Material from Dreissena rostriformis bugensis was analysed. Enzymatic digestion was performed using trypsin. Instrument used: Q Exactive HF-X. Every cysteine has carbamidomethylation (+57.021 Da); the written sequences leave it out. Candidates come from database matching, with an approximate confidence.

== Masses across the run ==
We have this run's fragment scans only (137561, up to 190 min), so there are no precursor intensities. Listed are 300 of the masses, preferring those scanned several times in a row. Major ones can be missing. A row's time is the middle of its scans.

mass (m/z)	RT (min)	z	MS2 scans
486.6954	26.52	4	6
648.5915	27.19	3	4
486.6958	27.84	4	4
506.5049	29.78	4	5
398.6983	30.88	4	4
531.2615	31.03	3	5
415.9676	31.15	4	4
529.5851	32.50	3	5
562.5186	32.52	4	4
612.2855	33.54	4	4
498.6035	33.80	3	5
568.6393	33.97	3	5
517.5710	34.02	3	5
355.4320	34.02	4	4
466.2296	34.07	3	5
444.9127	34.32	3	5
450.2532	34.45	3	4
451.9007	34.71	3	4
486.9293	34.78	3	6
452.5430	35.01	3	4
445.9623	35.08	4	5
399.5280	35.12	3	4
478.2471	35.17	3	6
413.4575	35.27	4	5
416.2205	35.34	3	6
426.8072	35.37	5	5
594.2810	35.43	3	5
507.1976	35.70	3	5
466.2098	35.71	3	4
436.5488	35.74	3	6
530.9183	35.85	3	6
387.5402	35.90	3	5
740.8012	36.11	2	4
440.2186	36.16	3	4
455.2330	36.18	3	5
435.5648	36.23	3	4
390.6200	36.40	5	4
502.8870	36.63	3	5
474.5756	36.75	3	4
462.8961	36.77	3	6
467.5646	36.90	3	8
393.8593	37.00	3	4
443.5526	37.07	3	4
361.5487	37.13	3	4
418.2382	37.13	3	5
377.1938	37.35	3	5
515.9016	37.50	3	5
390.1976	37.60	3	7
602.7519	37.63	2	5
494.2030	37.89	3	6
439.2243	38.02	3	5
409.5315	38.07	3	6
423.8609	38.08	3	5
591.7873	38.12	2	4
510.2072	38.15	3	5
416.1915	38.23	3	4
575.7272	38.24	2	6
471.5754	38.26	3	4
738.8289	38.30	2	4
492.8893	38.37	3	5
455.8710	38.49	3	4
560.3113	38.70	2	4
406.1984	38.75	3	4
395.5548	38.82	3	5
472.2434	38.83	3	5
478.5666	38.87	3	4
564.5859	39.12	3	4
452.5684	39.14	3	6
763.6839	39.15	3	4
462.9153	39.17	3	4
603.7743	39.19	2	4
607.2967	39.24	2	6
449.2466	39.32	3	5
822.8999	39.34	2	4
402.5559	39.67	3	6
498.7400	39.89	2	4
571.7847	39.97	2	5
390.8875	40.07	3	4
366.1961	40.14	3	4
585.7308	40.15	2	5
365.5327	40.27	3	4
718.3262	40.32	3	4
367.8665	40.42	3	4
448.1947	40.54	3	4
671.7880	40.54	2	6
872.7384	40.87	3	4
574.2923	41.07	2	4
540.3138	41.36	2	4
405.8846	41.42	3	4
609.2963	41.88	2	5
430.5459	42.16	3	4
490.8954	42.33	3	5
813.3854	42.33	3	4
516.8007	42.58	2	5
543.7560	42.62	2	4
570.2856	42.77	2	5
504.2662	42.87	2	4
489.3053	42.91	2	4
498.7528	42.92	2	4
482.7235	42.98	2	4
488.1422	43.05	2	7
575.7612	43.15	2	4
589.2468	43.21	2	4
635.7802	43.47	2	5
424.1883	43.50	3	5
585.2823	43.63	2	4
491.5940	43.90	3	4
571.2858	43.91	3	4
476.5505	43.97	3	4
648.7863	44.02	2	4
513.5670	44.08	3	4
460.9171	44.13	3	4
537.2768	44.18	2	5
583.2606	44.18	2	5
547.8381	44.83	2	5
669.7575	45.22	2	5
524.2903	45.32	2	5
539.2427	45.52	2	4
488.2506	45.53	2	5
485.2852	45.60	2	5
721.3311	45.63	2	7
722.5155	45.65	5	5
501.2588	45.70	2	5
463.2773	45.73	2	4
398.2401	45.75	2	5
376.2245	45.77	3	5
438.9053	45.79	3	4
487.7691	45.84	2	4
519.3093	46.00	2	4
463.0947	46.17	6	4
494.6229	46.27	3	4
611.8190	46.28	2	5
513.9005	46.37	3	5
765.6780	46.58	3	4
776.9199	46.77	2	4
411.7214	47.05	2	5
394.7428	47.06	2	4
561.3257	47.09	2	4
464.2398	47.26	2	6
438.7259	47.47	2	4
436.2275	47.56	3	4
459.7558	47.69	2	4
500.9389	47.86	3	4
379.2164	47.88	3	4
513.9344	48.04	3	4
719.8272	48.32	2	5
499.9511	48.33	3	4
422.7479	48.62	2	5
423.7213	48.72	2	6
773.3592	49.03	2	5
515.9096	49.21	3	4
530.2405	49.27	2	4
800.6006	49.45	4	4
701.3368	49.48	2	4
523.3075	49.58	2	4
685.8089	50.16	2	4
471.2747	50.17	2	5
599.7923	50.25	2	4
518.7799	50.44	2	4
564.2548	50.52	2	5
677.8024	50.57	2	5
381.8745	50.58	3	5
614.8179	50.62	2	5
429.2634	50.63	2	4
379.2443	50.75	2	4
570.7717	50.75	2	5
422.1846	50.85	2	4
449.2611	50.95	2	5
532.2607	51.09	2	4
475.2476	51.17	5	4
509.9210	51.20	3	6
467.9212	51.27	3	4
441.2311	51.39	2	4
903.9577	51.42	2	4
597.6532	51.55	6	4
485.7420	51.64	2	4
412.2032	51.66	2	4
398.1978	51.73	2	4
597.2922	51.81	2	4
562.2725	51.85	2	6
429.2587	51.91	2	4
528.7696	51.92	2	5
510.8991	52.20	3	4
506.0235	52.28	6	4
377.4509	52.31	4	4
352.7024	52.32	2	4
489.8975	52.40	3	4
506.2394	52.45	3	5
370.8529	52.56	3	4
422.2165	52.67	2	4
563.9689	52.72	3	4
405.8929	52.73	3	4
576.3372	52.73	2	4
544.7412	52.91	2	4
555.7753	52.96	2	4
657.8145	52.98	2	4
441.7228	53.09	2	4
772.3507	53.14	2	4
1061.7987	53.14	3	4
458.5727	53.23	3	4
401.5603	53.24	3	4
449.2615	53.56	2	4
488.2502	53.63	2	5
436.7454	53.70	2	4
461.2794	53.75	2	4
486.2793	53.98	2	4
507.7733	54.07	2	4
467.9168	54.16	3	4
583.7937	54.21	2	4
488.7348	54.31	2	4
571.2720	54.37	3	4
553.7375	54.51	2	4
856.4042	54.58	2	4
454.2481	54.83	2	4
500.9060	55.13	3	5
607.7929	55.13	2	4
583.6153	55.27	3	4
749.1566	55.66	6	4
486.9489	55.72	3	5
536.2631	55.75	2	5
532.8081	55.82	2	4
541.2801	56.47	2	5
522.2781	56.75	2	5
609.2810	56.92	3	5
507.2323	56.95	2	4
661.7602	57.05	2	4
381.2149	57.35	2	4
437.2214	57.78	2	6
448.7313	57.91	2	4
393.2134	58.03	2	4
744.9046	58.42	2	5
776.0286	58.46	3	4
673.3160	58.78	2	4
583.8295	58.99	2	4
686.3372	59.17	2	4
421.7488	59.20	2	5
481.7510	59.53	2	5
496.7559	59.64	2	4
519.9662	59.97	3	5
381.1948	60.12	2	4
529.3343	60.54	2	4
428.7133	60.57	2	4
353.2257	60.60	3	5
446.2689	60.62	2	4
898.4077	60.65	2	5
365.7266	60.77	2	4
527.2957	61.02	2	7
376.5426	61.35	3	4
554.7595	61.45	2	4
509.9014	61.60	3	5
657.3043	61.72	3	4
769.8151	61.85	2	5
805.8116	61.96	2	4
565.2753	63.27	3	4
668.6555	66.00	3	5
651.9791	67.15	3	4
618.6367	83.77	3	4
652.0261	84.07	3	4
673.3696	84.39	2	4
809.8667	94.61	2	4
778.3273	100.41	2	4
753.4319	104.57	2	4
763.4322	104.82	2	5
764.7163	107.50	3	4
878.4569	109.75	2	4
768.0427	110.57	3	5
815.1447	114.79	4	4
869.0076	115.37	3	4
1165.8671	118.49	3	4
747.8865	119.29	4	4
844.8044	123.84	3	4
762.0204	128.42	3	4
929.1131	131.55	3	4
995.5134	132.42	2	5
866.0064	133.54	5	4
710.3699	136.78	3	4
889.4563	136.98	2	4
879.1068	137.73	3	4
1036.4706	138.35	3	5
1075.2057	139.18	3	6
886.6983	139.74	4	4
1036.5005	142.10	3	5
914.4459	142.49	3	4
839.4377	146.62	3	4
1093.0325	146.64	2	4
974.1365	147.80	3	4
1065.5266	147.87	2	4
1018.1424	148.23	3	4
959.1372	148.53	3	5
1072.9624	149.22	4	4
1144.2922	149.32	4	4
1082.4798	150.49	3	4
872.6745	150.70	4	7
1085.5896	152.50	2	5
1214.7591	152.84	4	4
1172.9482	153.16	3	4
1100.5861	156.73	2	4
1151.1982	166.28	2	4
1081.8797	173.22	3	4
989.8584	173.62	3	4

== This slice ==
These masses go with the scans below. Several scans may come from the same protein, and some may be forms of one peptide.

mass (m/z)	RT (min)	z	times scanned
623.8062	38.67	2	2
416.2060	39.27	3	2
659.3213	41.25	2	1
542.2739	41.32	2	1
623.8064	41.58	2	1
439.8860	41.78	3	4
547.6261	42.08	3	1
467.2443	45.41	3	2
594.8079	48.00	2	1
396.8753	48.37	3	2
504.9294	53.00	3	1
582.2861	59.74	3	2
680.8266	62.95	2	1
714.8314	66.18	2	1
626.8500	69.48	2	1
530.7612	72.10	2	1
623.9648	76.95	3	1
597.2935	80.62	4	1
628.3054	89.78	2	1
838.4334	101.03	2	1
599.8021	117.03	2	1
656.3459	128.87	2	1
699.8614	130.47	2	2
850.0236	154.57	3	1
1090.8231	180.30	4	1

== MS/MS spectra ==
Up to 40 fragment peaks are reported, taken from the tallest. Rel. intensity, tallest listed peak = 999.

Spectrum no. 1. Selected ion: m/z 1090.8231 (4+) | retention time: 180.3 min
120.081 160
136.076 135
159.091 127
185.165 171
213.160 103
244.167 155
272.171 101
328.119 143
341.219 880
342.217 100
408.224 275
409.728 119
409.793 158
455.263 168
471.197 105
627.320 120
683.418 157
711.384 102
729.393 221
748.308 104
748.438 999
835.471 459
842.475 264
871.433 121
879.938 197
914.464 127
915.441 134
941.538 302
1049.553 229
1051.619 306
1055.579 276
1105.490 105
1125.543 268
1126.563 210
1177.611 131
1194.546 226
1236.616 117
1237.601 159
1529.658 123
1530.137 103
Explained peaks: 244.167 y2 +PK, 341.219 y3 +P, 455.263 y4 +N, 748.438 y7 +PPV, 729.393 b6, 711.384 b6-H2O, 408.224 internal VNPP, 120.081 imm(F), 136.076 imm(Y)
Sequence: THLYTLVVNPDNTFEVLIDNSVVNSGSLLQDVNPPVNPPK via the M+1 peak
Probability correct: 45%
Next best: none
Protein: Calnexin (DPMN_073449, A0A9D4HD71, Dreissena polymorpha), if the peptide is right

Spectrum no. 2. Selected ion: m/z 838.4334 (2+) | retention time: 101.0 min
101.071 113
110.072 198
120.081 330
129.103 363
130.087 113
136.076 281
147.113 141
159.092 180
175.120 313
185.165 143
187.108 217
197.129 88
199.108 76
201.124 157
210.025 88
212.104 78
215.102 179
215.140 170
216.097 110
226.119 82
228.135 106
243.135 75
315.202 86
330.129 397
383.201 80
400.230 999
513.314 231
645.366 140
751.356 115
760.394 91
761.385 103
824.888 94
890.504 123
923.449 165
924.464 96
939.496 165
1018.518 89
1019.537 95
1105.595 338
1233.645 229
Explained peaks: 175.120 y1 +R, 400.230 y3 +PQ, 513.314 y4 +I, 890.504 y7 +TYL, 1105.595 y9 +SQ, 1233.645 y10 +Q, 215.102 b2 +DV, 330.129 b3 +D, 383.201 y3-NH3, 187.108 a2, 216.097 internal QS, 226.119 internal PQ, 101.071 imm(Q), 136.076 imm(Y)
Sequence: DVDIQSQTYLIPQR
Probability correct: 99%
Next best: none
Protein: Phosphotransferase (DPMN_068038, A0A9D3YWV2, Dreissena polymorpha)

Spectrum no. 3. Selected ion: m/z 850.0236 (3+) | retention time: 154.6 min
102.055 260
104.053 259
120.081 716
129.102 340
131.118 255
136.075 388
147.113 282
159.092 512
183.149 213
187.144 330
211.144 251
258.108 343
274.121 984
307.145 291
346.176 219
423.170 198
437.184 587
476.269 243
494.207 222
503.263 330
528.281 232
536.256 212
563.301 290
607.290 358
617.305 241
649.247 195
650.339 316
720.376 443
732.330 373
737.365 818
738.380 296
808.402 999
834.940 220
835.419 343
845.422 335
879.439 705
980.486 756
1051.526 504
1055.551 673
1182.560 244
Explained peaks: 147.113 y1 +K, 307.145 y2 +C, 503.263 y4 +PV, 617.305 y5 +N, 732.330 y6 +D, 845.422 y7 +I, 1055.551 y9 +PL, 528.281 y9(2+), 129.102 y1-H2O, 274.121 a2, 102.055 imm(E), 104.053 imm(M), 159.092 imm(W)
Sequence: DWDEEMDGEWEAPLIDNPVCK
Probability correct: 90%
Next best: none
Protein: Calnexin (DPMN_073449, A0A9D4HD71, Dreissena polymorpha)
Probably co-isolated: LCYVALDFEQEMATAASSSSLEK, charge 3, m/z 850.73; its peaks: 437.184 b3, 476.269 y4, 536.256 b4, 563.301 y5, 607.290 b5, 650.339 y6, 720.376 b6, 737.365 y7, 808.402 y8, 879.439 y9, 980.486 y10, 1051.526 y11, 1182.560 y12

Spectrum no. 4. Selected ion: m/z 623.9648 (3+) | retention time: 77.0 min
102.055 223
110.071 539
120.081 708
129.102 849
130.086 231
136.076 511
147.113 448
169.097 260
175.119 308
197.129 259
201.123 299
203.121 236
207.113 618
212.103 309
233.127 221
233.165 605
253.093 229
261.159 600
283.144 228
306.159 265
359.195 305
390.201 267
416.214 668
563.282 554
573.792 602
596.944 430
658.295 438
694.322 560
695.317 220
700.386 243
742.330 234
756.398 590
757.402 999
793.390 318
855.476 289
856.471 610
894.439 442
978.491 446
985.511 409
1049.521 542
Explained peaks: 147.113 y1 +K, 359.195 y3 +PD, 416.214 y4 +G, 563.282 y5 +F, 694.322 y6 +M, 793.390 y7 +V, 894.439 y8 +T, 129.102 y1-H2O, 130.086 y1-NH3, 207.113 a2, 110.071 imm(H), 120.081 imm(F), 136.076 imm(Y)
Sequence: SFHDKTPYTVMFGPDK
Probability correct: 90%
Next best: none
Protein: Calnexin (DPMN_073449, A0A9D4HD71, Dreissena polymorpha)

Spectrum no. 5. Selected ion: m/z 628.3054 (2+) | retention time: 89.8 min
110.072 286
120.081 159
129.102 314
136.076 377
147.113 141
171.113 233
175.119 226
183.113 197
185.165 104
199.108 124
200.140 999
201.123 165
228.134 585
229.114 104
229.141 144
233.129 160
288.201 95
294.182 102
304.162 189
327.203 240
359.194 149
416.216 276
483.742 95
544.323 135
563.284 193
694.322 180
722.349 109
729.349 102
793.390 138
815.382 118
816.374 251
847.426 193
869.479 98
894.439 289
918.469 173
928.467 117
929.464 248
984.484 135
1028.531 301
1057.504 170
Compared with scan 4, the neutral mass is about 614.28 Da lighter. The peaks in common include scan 4's y1, y3, y4, y5, y6, y7 and y8.
Explained peaks: 147.113 y1 +K, 359.194 y3 +PD, 416.216 y4 +G, 563.284 y5 +F, 694.322 y6 +M, 793.390 y7 +V, 894.439 y8 +T, 1057.504 y9 +Y, 199.108 b2 +TP, 129.102 y1-H2O, 171.113 a2, 120.081 imm(F), 136.076 imm(Y)
Sequence: TPYTVMFGPDK
Probability correct: 99%
Next best: none
Protein: Calnexin (DPMN_073449, A0A9D4HD71, Dreissena polymorpha)

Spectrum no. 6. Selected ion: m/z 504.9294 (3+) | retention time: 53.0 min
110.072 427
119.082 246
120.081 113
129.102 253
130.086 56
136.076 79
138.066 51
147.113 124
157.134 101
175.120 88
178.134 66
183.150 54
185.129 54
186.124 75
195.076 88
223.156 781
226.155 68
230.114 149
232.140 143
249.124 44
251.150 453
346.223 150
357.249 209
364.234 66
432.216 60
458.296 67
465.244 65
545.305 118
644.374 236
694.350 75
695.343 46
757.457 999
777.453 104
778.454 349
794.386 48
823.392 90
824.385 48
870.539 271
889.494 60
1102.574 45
Explained peaks: 147.113 y1 +K, 226.155 b2 +KP, 129.102 y1-H2O, 130.086 y1-NH3, 694.350 b7-H2O, 695.343 b7-NH3, 120.081 imm(F), 136.076 imm(Y)
Sequence: KPSGNLDKYFTDK
Probability correct: 60%
Next best: none
Protein: a variant or close relative of Calnexin (DPMN_073449, A0A9D4HD71, Dreissena polymorpha), if the peptide is right
Probably co-isolated: HIIVLAEGR, charge 2, m/z 504.30; its peaks: 175.120 y1, 232.140 y2, 251.150 b2, 364.234 b3, 545.305 y5, 644.374 y6, 757.457 y7, 870.539 y8

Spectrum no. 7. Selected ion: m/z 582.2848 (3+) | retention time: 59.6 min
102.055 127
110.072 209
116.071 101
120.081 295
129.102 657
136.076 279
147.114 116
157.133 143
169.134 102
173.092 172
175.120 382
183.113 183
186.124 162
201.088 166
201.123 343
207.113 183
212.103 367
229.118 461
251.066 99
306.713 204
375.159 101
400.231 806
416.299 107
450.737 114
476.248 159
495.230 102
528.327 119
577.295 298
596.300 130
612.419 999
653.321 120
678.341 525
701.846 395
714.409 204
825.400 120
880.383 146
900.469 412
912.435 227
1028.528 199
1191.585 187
Explained peaks: 175.120 y1 +R, 400.231 y3 +PQ, 528.327 y4 +K, 714.409 y5 +W, 900.469 y7 +GE, 450.737 y7(2+), 1028.528 y8 +Q, 1191.585 y9 +Y, 596.300 y9(2+), 653.321 y10(2+) +N, 701.846 y11(2+) +P, 229.118 b2 +ID, 201.123 a2, 212.103 internal NP, 102.055 imm(E), 136.076 imm(Y)
Sequence: IDNPNYQGEWKPQR
Probability correct: 99%
Next best: none
Protein: Calnexin (DPMN_073449, A0A9D4HD71, Dreissena polymorpha)

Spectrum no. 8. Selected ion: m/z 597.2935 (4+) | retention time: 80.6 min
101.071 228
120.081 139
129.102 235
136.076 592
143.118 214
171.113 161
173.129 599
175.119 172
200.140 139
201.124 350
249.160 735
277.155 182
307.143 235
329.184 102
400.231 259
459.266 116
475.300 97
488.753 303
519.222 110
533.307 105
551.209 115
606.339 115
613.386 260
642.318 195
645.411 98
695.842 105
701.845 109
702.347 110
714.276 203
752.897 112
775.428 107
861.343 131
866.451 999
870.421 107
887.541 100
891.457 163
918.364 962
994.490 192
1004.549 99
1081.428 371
Relative to scan 7, this peptide measures about 641.31 Da heavier. Shared peaks include scan 7's y1, y3 and y11(2+). Shifted by that mass: that scan's b2 to 870.421 (b7 here).
Explained peaks: 175.119 y1 +R, 400.231 y3 +PQ, 701.845 y11(2+), 642.318 b5, 870.421 b7 +ID, 101.071 imm(Q), 136.076 imm(Y), 702.347 y11(2+) iso1
Sequence: WRPAMIDNPNYQGEWKPQR
Probability correct: 90%
Next best: none
Protein: Calnexin (DPMN_073449, A0A9D4HD71, Dreissena polymorpha)
Probably co-isolated: IYGFYDECK, charge 2, m/z 597.76; its peaks: 277.155 b2, 307.143 y2, 551.209 y4, 714.276 y5, 861.343 y6, 918.364 y7, 1081.428 y8

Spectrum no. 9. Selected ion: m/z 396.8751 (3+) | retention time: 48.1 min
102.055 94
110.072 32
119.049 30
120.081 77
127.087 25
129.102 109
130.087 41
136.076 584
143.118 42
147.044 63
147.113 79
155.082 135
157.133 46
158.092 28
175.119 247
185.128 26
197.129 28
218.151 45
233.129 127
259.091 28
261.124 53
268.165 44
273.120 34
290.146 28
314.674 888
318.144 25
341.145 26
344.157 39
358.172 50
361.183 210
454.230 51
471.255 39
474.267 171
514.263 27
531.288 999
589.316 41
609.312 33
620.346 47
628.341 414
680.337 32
Explained peaks: 147.113 y1 +K, 218.151 y2 +A, 589.316 y5 +EEL, 358.172 b3 +KDN, 471.255 b4 +I, 129.102 y1-H2O, 130.087 y1-NH3, 341.145 b3-NH3, 454.230 b4-NH3, 102.055 imm(E)
Sequence: KDNIEEELAK
Probability correct: 90%
Next best: none
Protein: Calnexin (DPMN_073449, A0A9D4HD71, Dreissena polymorpha)

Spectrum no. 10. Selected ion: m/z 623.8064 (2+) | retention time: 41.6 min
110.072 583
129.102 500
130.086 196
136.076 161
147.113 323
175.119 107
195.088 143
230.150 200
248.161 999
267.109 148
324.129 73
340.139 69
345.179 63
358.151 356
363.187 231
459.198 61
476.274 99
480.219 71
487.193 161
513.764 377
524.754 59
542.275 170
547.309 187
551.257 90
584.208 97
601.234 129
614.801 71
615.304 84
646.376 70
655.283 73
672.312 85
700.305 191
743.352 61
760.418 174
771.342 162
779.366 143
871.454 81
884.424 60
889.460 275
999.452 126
Explained peaks: 147.113 y1 +K, 248.161 y2 +T, 363.187 y3 +D, 476.274 y4 +L, 547.309 y5 +A, 646.376 y6 +V, 760.418 y7 +N, 889.460 y8 +E, 513.764 y9(2+) +H, 542.275 y10(2+) +G, 358.151 b3 +YGH, 487.193 b4 +E, 601.234 b5 +N, 700.305 b6 +V, 771.342 b7 +A, 884.424 b8 +L, 999.452 b9 +D, 129.102 y1-H2O, 130.086 y1-NH3, 230.150 y2-H2O, 345.179 y3-H2O, 871.454 y8-H2O, 340.139 b3-H2O, 584.208 b5-NH3, 459.198 a4, 672.312 a6, 614.801 p-H2O(2+), 195.088 internal GH, 267.109 internal HE, 324.129 internal GHE, 480.219 internal HENV, 110.072 imm(H), 136.076 imm(Y), 615.304 p-H2O(2+) iso1
Sequence: YGHENVALDTK
Probability correct: 99%
Next best: none
Protein: EF-hand domain-containing protein (DPMN_065614, A0A9D3YXI5, Dreissena polymorpha)

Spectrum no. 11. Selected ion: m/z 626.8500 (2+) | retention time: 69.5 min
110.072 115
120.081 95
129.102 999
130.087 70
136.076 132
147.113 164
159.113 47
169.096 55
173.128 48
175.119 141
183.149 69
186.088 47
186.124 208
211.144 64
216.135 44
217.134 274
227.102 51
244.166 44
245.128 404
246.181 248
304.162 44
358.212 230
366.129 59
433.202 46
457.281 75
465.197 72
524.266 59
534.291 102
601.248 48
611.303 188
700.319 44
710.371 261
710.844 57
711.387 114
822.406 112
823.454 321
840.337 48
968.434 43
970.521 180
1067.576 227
Explained peaks: 147.113 y1 +K, 246.181 y2 +V, 524.266 y4 +YD, 611.303 y5 +S, 710.371 y6 +V, 823.454 y7 +I, 970.521 y8 +F, 1067.576 y9 +P, 534.291 y9(2+), 186.124 b2 +GK, 129.102 y1-H2O, 130.087 y1-NH3, 169.096 b2-NH3, 217.134 internal PF-CO, 245.128 internal PF, 358.212 internal PFI, 366.129 internal SYD, 457.281 internal PFIV, 465.197 internal VSYD, 120.081 imm(F), 136.076 imm(Y)
Sequence: GKPFIVSYDVK
Probability correct: 99%
Next best: none
Protein: Calnexin (DPMN_073449, A0A9D4HD71, Dreissena polymorpha)

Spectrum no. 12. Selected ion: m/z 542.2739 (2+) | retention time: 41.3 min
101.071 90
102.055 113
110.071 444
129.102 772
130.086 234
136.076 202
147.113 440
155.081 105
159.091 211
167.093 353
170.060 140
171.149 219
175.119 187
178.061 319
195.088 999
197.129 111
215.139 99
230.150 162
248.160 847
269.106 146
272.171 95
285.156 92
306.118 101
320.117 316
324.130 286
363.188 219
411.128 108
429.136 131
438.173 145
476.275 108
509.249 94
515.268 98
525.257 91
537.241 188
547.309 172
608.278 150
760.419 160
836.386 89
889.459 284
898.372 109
Against scan 10, the neutral mass is about 163.07 Da lighter. The peaks in common include that scan's y1, y2, y3, y4, y5, y7 and y8. Shifted by that mass: that scan's b3 to 195.088 (b2 here), b4 to 324.130 (b3 here), b5 to 438.173 (b4 here), b6 to 537.241 (b5 here), b7 to 608.278 (b6 here).
Explained peaks: 147.113 y1 +K, 248.160 y2 +T, 363.188 y3 +D, 476.275 y4 +L, 547.309 y5 +A, 760.419 y7 +NV, 889.459 y8 +E, 195.088 b2 +GH, 324.130 b3 +E, 438.173 b4 +N, 537.241 b5 +V, 608.278 b6 +A, 836.386 b8 +LD, 129.102 y1-H2O, 130.086 y1-NH3, 230.150 y2-H2O, 306.118 b3-H2O, 167.093 a2, 509.249 a5, 285.156 internal NVA, 102.055 imm(E), 110.071 imm(H)
Sequence: GHENVALDTK
Probability correct: 99%
Next best: none
Protein: EF-hand domain-containing protein (DPMN_065614, A0A9D3YXI5, Dreissena polymorpha)

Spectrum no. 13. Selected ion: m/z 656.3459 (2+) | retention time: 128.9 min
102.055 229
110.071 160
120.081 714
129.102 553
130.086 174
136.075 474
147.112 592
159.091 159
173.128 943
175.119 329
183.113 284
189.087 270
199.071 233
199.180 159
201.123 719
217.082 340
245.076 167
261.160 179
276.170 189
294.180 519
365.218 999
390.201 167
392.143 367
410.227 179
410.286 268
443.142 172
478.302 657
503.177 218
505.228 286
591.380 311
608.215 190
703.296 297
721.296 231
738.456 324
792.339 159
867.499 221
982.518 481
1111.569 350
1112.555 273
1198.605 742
Explained peaks: 147.112 y1 +K, 294.180 y2 +F, 365.218 y3 +A, 478.302 y4 +I, 591.380 y5 +L, 738.456 y6 +F, 867.499 y7 +E, 982.518 y8 +D, 1111.569 y9 +E, 1198.605 y10 +S, 201.123 b2 +IS, 721.296 b6, 129.102 y1-H2O, 130.086 y1-NH3, 276.170 y2-H2O, 183.113 b2-H2O, 703.296 b6-H2O, 173.128 a2, 189.087 internal SE-CO, 199.071 internal SE-H2O, 217.082 internal SE, 245.076 internal ED, 261.160 internal FL, 390.201 internal EFL, 392.143 internal DEF, 505.228 internal DEFL, 102.055 imm(E), 120.081 imm(F)
Sequence: ISEDEFLIAFK
Probability correct: 99%
Next best: none
Protein: EF-hand domain-containing protein (DPMN_065614, A0A9D3YXI5, Dreissena polymorpha)

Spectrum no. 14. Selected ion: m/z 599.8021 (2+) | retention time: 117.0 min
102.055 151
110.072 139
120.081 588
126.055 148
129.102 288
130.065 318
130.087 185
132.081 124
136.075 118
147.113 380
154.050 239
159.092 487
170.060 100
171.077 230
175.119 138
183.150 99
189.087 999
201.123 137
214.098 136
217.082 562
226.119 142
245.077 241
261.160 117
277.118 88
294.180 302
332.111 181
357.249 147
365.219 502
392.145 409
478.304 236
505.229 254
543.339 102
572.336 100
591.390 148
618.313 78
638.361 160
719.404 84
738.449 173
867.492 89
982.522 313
Relative to scan 13, the neutral mass is about 113.09 Da lighter. The peaks in common include that scan's y1, y2, y3, y4, y5, y6, y7 and y8.
Explained peaks: 147.113 y1 +K, 294.180 y2 +F, 365.219 y3 +A, 478.304 y4 +I, 591.390 y5 +L, 738.449 y6 +F, 867.492 y7 +E, 982.522 y8 +D, 217.082 b2 +SE, 332.111 b3 +D, 129.102 y1-H2O, 130.087 y1-NH3, 189.087 a2, 245.077 internal ED, 261.160 internal FL, 277.118 internal EF, 392.145 internal DEF, 505.229 internal DEFL, 102.055 imm(E), 120.081 imm(F)
Sequence: SEDEFLIAFK
Probability correct: 99%
Next best: none
Protein: EF-hand domain-containing protein (DPMN_065614, A0A9D3YXI5, Dreissena polymorpha)

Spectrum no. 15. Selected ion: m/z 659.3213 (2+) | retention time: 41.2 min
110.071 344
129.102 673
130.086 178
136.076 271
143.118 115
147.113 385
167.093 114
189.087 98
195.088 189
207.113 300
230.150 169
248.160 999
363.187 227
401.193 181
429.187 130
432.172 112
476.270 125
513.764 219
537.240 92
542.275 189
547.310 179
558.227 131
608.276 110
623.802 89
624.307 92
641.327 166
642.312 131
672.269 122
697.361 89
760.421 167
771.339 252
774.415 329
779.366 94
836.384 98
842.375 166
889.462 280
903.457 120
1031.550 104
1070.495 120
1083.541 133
Against scan 10, the neutral mass is about 71.03 Da heavier. Shared peaks include that scan's y2, y3, y4, y5, y7, y8, y9(2+) and y10(2+). Moved by the same mass: that scan's b3 to 429.187 (b4 here), b4 to 558.227 (b5 here), b5 to 672.269 (b6 here), b6 to 771.339 (b7 here), b7 to 842.375 (b8 here).
Explained peaks: 147.113 y1 +K, 248.160 y2 +T, 363.187 y3 +D, 476.270 y4 +L, 547.310 y5 +A, 760.421 y7 +NV, 889.462 y8 +E, 513.764 y9(2+) +H, 1083.541 y10 +G, 542.275 y10(2+), 623.802 y11(2+) +Y, 429.187 b4, 558.227 b5 +E, 672.269 b6 +N, 771.339 b7 +V, 842.375 b8 +A, 1070.495 b10 +LD, 129.102 y1-H2O, 130.086 y1-NH3, 230.150 y2-H2O, 207.113 a2, 401.193 a4, 167.093 internal GH-CO, 195.088 internal GH, 110.071 imm(H), 136.076 imm(Y), 624.307 y11(2+) iso1
Sequence: AYGHENVALDTK
Probability correct: 90%
Next best: none
Protein: EF-hand domain-containing protein (DPMN_065614, A0A9D3YXI5, Dreissena polymorpha)

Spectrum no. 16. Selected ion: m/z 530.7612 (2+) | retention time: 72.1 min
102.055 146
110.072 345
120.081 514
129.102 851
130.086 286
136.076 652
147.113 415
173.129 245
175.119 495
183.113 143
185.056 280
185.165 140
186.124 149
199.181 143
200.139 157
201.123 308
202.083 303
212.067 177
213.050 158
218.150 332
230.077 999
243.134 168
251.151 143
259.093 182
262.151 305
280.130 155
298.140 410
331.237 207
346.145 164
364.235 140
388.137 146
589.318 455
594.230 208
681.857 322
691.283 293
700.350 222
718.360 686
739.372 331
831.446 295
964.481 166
Compared with scan 9, this peptide measures about 128.10 Da lighter. Shared peaks include that scan's y1, y2 and y5. Moved by the same mass: that scan's b3 to 230.077 (b2 here).
Explained peaks: 147.113 y1 +K, 218.150 y2 +A, 331.237 y3 +L, 589.318 y5 +EE, 718.360 y6 +E, 831.446 y7 +I, 230.077 b2 +DN, 129.102 y1-H2O, 130.086 y1-NH3, 200.139 y2-H2O, 201.123 y2-NH3, 700.350 y6-H2O, 212.067 b2-H2O, 213.050 b2-NH3, 202.083 a2, 388.137 internal EEE, 102.055 imm(E)
Sequence: DNIEEELAK
Probability correct: 99%
Next best: none
Protein: Calnexin (DPMN_073449, A0A9D4HD71, Dreissena polymorpha)

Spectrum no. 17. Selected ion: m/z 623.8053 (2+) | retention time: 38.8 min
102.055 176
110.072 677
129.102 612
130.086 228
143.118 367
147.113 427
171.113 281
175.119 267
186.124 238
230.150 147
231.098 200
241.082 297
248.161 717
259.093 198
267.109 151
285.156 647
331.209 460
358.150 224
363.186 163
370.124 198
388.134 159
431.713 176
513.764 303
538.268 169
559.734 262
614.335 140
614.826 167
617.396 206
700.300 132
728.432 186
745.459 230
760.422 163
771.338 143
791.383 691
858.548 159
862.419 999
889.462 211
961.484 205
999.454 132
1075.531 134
The same precursor as scan 10, but 3 min earlier. The peaks in common include that scan's b7, b9, y1, y2, y3, y7, y8 and y9(2+).
Explained peaks: 147.113 y1 +K, 248.161 y2 +T, 363.186 y3 +D, 760.422 y7, 889.462 y8 +E, 513.764 y9(2+) +H, 358.150 b3 +YGH, 700.300 b6 +ENV, 771.338 b7 +A, 999.454 b9 +LD, 129.102 y1-H2O, 130.086 y1-NH3, 230.150 y2-H2O, 285.156 internal NVA, 102.055 imm(E), 110.072 imm(H)
Sequence: YGHENVALDTK
Probability correct: 99%
Next best: none
Protein: EF-hand domain-containing protein (DPMN_065614, A0A9D3YXI5, Dreissena polymorpha)

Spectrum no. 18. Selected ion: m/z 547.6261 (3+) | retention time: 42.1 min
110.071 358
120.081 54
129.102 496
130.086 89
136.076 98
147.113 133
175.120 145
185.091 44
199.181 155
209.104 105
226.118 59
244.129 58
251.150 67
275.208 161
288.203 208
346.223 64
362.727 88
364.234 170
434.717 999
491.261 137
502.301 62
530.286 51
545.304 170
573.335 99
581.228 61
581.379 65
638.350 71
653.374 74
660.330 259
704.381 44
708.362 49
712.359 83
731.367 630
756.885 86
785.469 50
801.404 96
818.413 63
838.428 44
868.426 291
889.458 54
Explained peaks: 147.113 y1 +K, 275.208 y2 +K, 638.350 y5 +FTD, 801.404 y6 +Y, 708.362 y12(2+), 756.885 y13(2+) +P, 712.359 b7, 129.102 y1-H2O, 130.086 y1-NH3, 120.081 imm(F), 136.076 imm(Y)
Sequence: KPSGNLDKYFTDKK
Probability correct: 99%
Next best: none
Protein: a variant or close relative of Calnexin (DPMN_073449, A0A9D4HD71, Dreissena polymorpha)

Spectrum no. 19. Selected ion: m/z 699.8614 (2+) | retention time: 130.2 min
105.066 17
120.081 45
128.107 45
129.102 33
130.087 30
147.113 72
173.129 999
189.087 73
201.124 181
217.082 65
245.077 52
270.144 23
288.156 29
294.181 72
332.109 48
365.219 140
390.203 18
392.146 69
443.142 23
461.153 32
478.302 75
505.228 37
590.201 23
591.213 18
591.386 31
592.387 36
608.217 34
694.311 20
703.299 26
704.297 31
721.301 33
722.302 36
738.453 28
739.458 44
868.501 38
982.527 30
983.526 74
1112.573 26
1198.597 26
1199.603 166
Against scan 13, this peptide measures about 87.03 Da heavier. Recurring here: that scan's y1, y2, y3, y4, y5, y6, y8 and y10. Moved by the same mass: that scan's b2 to 288.156 (b3 here).
Explained peaks: 147.113 y1 +K, 294.181 y2 +F, 365.219 y3 +A, 478.302 y4 +I, 591.386 y5 +L, 738.453 y6 +F, 982.527 y8 +DE, 1198.597 y10 +SE, 201.124 b2 +SI, 288.156 b3 +S, 129.102 y1-H2O, 130.087 y1-NH3, 270.144 b3-H2O, 173.129 a2, 189.087 internal SE-CO, 217.082 internal SE, 245.077 internal ED, 332.109 internal SED, 390.203 internal EFL, 392.146 internal DEF, 461.153 internal SEDE, 505.228 internal DEFL, 120.081 imm(F)
Sequence: SISEDEFLIAFK
Probability correct: 99%
Next best: none
Protein: EF-hand domain-containing protein (DPMN_065614, A0A9D3YXI5, Dreissena polymorpha)

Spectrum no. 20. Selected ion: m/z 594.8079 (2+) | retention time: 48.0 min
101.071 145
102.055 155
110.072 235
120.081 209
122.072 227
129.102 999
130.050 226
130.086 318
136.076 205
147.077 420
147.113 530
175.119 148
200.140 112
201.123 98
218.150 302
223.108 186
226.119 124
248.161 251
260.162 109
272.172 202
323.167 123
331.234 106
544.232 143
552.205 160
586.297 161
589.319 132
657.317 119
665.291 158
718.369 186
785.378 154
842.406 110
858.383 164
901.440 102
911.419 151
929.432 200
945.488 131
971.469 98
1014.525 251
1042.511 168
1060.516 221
The same neutral mass as scan 9, at another charge and at about the same time. Shared peaks include scan 9's y1, y2 and y5.
Explained peaks: 147.113 y1 +K, 218.150 y2 +A, 331.234 y3 +L, 589.319 y5 +EE, 718.369 y6 +E, 945.488 y8 +NI, 1060.516 y9 +D, 858.383 b7, 971.469 b8 +L, 1042.511 b9 +A, 129.102 y1-H2O, 130.086 y1-NH3, 200.140 y2-H2O, 201.123 y2-NH3, 226.119 b2-H2O, 586.297 p-NH3(2+), 102.055 imm(E)
Sequence: KDNIEEELAK
Probability correct: 99%
Next best: none
Protein: Calnexin (DPMN_073449, A0A9D4HD71, Dreissena polymorpha)

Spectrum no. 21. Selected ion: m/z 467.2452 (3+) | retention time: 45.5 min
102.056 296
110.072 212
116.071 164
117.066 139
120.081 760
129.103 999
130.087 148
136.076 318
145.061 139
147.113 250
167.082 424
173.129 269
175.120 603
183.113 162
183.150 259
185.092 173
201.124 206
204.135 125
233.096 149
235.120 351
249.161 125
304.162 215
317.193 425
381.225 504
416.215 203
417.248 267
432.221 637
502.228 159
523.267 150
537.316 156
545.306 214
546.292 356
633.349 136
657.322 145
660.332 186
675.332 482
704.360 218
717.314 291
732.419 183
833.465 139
Explained peaks: 175.120 y1 +R, 317.193 y3 +AA, 432.221 y4 +D, 545.306 y5 +L, 660.332 y6 +D, 523.267 y9(2+) +KQE, 145.061 b2 +SG, 117.066 a2, 102.056 imm(E)
Sequence: SGPIKQEDLDAAR
Probability correct: 99%
Next best: none
Protein: Calnexin (DPMN_073449, A0A9D4HD71, Dreissena polymorpha)

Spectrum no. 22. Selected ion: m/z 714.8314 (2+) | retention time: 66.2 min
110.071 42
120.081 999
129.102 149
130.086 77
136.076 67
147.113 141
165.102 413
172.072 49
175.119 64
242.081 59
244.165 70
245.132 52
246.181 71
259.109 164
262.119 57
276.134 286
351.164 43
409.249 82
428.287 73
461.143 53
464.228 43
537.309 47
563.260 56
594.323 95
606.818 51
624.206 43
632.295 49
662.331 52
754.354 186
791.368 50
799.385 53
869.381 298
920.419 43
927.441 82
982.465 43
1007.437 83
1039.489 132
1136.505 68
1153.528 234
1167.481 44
Explained peaks: 147.113 y1 +K, 246.181 y2 +V, 409.249 y3 +Y, 537.309 y5 +GA, 594.323 y6 +G, 754.354 y7 +C, 869.381 y8 +D, 982.465 y9 +I, 1039.489 y10 +G, 1153.528 y11 +N, 276.134 b2 +FQ, 129.102 y1-H2O, 130.086 y1-NH3, 1136.505 y11-NH3, 632.295 y12-H2O(2+), 259.109 b2-NH3, 172.072 internal NG, 120.081 imm(F), 136.076 imm(Y)
Sequence: FQNGIDCGGAYVK
Probability correct: 99%
Next best: none
Protein: Calnexin (DPMN_073449, A0A9D4HD71, Dreissena polymorpha)

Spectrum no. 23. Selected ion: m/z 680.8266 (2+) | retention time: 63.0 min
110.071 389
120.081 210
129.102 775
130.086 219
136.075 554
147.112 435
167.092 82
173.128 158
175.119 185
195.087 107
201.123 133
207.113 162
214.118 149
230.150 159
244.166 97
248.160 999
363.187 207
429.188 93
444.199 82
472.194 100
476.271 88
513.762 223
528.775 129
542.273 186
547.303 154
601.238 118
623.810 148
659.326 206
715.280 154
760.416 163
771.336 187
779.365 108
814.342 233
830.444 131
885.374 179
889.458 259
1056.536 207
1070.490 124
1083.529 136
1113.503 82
Against scan 15, this peptide measures about 43.01 Da heavier. Recurring here: that scan's y4, y5, y7, y8, y9(2+), y10, y10(2+) and y11(2+). Moved by the same mass: scan 15's b4 to 472.194, b5 to 601.238, b6 to 715.280, b7 to 814.342, b8 to 885.374.
Explained peaks: 147.112 y1 +K, 248.160 y2 +T, 363.187 y3 +D, 476.271 y4 +L, 547.303 y5 +A, 760.416 y7 +NV, 889.458 y8 +E, 513.762 y9(2+) +H, 1083.529 y10 +G, 542.273 y10(2+), 623.810 y11(2+) +Y, 472.194 b4, 601.238 b5 +E, 715.280 b6 +N, 814.342 b7 +V, 885.374 b8 +A, 1113.503 b10 +LD, 129.102 y1-H2O, 130.086 y1-NH3, 230.150 y2-H2O, 444.199 a4, 167.092 internal GH-CO, 195.087 internal GH, 214.118 internal NV, 110.071 imm(H), 136.075 imm(Y)
Sequence: (+43.01)-AYGHENVALDTK
Probability correct: 85%
Next best: none
Protein: EF-hand domain-containing protein (DPMN_065614, A0A9D3YXI5, Dreissena polymorpha)

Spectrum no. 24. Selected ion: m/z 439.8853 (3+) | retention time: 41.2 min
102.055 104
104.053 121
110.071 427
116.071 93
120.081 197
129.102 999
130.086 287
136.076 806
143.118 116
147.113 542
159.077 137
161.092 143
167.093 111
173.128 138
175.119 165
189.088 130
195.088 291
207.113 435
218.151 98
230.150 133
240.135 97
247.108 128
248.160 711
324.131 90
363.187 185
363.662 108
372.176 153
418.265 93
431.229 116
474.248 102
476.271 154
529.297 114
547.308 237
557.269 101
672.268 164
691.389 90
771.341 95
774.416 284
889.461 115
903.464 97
Same neutral mass as scan 15, in a different charge state and at about the same time. Shared peaks include that scan's b6, b7, y1, y2, y3, y4, y5 and y8.
Explained peaks: 147.113 y1 +K, 248.160 y2 +T, 363.187 y3 +D, 476.271 y4 +L, 547.308 y5 +A, 889.461 y8 +ENV, 672.268 b6, 771.341 b7 +V, 129.102 y1-H2O, 130.086 y1-NH3, 230.150 y2-H2O, 116.071 y2-NH3(2+), 529.297 y5-H2O, 207.113 a2, 167.093 internal GH-CO, 195.088 internal GH, 324.131 internal GHE, 102.055 imm(E), 110.071 imm(H), 136.076 imm(Y)
Sequence: AYGHENVALDTK
Probability correct: 99%
Next best: none
Protein: EF-hand domain-containing protein (DPMN_065614, A0A9D3YXI5, Dreissena polymorpha)

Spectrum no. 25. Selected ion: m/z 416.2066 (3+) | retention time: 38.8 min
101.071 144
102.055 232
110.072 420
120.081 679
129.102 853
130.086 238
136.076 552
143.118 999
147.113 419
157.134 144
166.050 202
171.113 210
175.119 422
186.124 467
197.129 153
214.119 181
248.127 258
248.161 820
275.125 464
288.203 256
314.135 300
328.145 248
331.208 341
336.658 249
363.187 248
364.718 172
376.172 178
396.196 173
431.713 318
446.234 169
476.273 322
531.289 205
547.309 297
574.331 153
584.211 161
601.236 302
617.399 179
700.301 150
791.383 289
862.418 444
The same neutral mass as scan 10, in a different charge state, but 3 min earlier. The peaks in common include that scan's b5, b6, y1, y2, y3, y4 and y5.
Explained peaks: 147.113 y1 +K, 248.161 y2 +T, 363.187 y3 +D, 476.273 y4 +L, 547.309 y5 +A, 601.236 b5, 700.301 b6 +V, 129.102 y1-H2O, 130.086 y1-NH3, 584.211 b5-NH3, 102.055 imm(E), 110.072 imm(H), 136.076 imm(Y)
Sequence: YGHENVALDTK
Probability correct: 99%
Next best: none
Protein: EF-hand domain-containing protein (DPMN_065614, A0A9D3YXI5, Dreissena polymorpha)

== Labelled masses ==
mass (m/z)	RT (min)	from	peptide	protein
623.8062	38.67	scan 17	YGHENVALDTK	EF-hand domain-containing protein (A0A9D3YXI5)
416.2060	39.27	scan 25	YGHENVALDTK	EF-hand domain-containing protein (A0A9D3YXI5)
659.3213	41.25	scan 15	AYGHENVALDTK	EF-hand domain-containing protein (A0A9D3YXI5)
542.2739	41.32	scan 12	GHENVALDTK	EF-hand domain-containing protein (A0A9D3YXI5)
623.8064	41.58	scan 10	YGHENVALDTK	EF-hand domain-containing protein (A0A9D3YXI5)
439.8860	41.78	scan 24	AYGHENVALDTK	EF-hand domain-containing protein (A0A9D3YXI5)
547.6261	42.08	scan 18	KPSGNLDKYFTDKK	a variant or close relative of Calnexin (A0A9D4HD71)
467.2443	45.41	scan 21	SGPIKQEDLDAAR	Calnexin (A0A9D4HD71)
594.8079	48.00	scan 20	KDNIEEELAK	Calnexin (A0A9D4HD71)
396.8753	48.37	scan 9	KDNIEEELAK	Calnexin (A0A9D4HD71)
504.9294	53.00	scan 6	KPSGNLDKYFTDK (uncertain)	a variant or close relative of Calnexin (A0A9D4HD71), if the peptide is right
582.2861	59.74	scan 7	IDNPNYQGEWKPQR	Calnexin (A0A9D4HD71)
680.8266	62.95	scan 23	(+43.01)-AYGHENVALDTK	EF-hand domain-containing protein (A0A9D3YXI5)
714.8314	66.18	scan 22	FQNGIDCGGAYVK	Calnexin (A0A9D4HD71)
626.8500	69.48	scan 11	GKPFIVSYDVK	Calnexin (A0A9D4HD71)
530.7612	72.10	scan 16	DNIEEELAK	Calnexin (A0A9D4HD71)
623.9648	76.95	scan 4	SFHDKTPYTVMFGPDK	Calnexin (A0A9D4HD71)
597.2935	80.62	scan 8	WRPAMIDNPNYQGEWKPQR	Calnexin (A0A9D4HD71)
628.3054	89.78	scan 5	TPYTVMFGPDK	Calnexin (A0A9D4HD71)
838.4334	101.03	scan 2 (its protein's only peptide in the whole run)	DVDIQSQTYLIPQR	Phosphotransferase (A0A9D3YWV2) (rests on one peptide)
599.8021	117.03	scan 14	SEDEFLIAFK	EF-hand domain-containing protein (A0A9D3YXI5)
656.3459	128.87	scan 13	ISEDEFLIAFK	EF-hand domain-containing protein (A0A9D3YXI5)
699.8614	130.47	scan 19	SISEDEFLIAFK	EF-hand domain-containing protein (A0A9D3YXI5)
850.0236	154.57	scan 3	DWDEEMDGEWEAPLIDNPVCK	Calnexin (A0A9D4HD71)
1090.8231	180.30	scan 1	THLYTLVVNPDNTFEVLIDNSVVNSGSLLQDVNPPVNPPK via the M+1 peak (only a guess)	Calnexin (A0A9D4HD71), if the peptide is right

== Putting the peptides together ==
- Scans 3, 4, 5, 7, 8, 9, 11, 16, 18, 20, 21 and 22: 11 peptides of Calnexin (DPMN_073449, A0A9D4HD71, Dreissena polymorpha) or of its close relatives. Scans 1 and 6 may belong here too.
- Scans 10, 12, 13, 14, 15, 17, 19, 23, 24 and 25: 6 peptides of EF-hand domain-containing protein (DPMN_065614, A0A9D3YXI5, Dreissena polymorpha). These scans cover residues 113-136 of its 180 residues.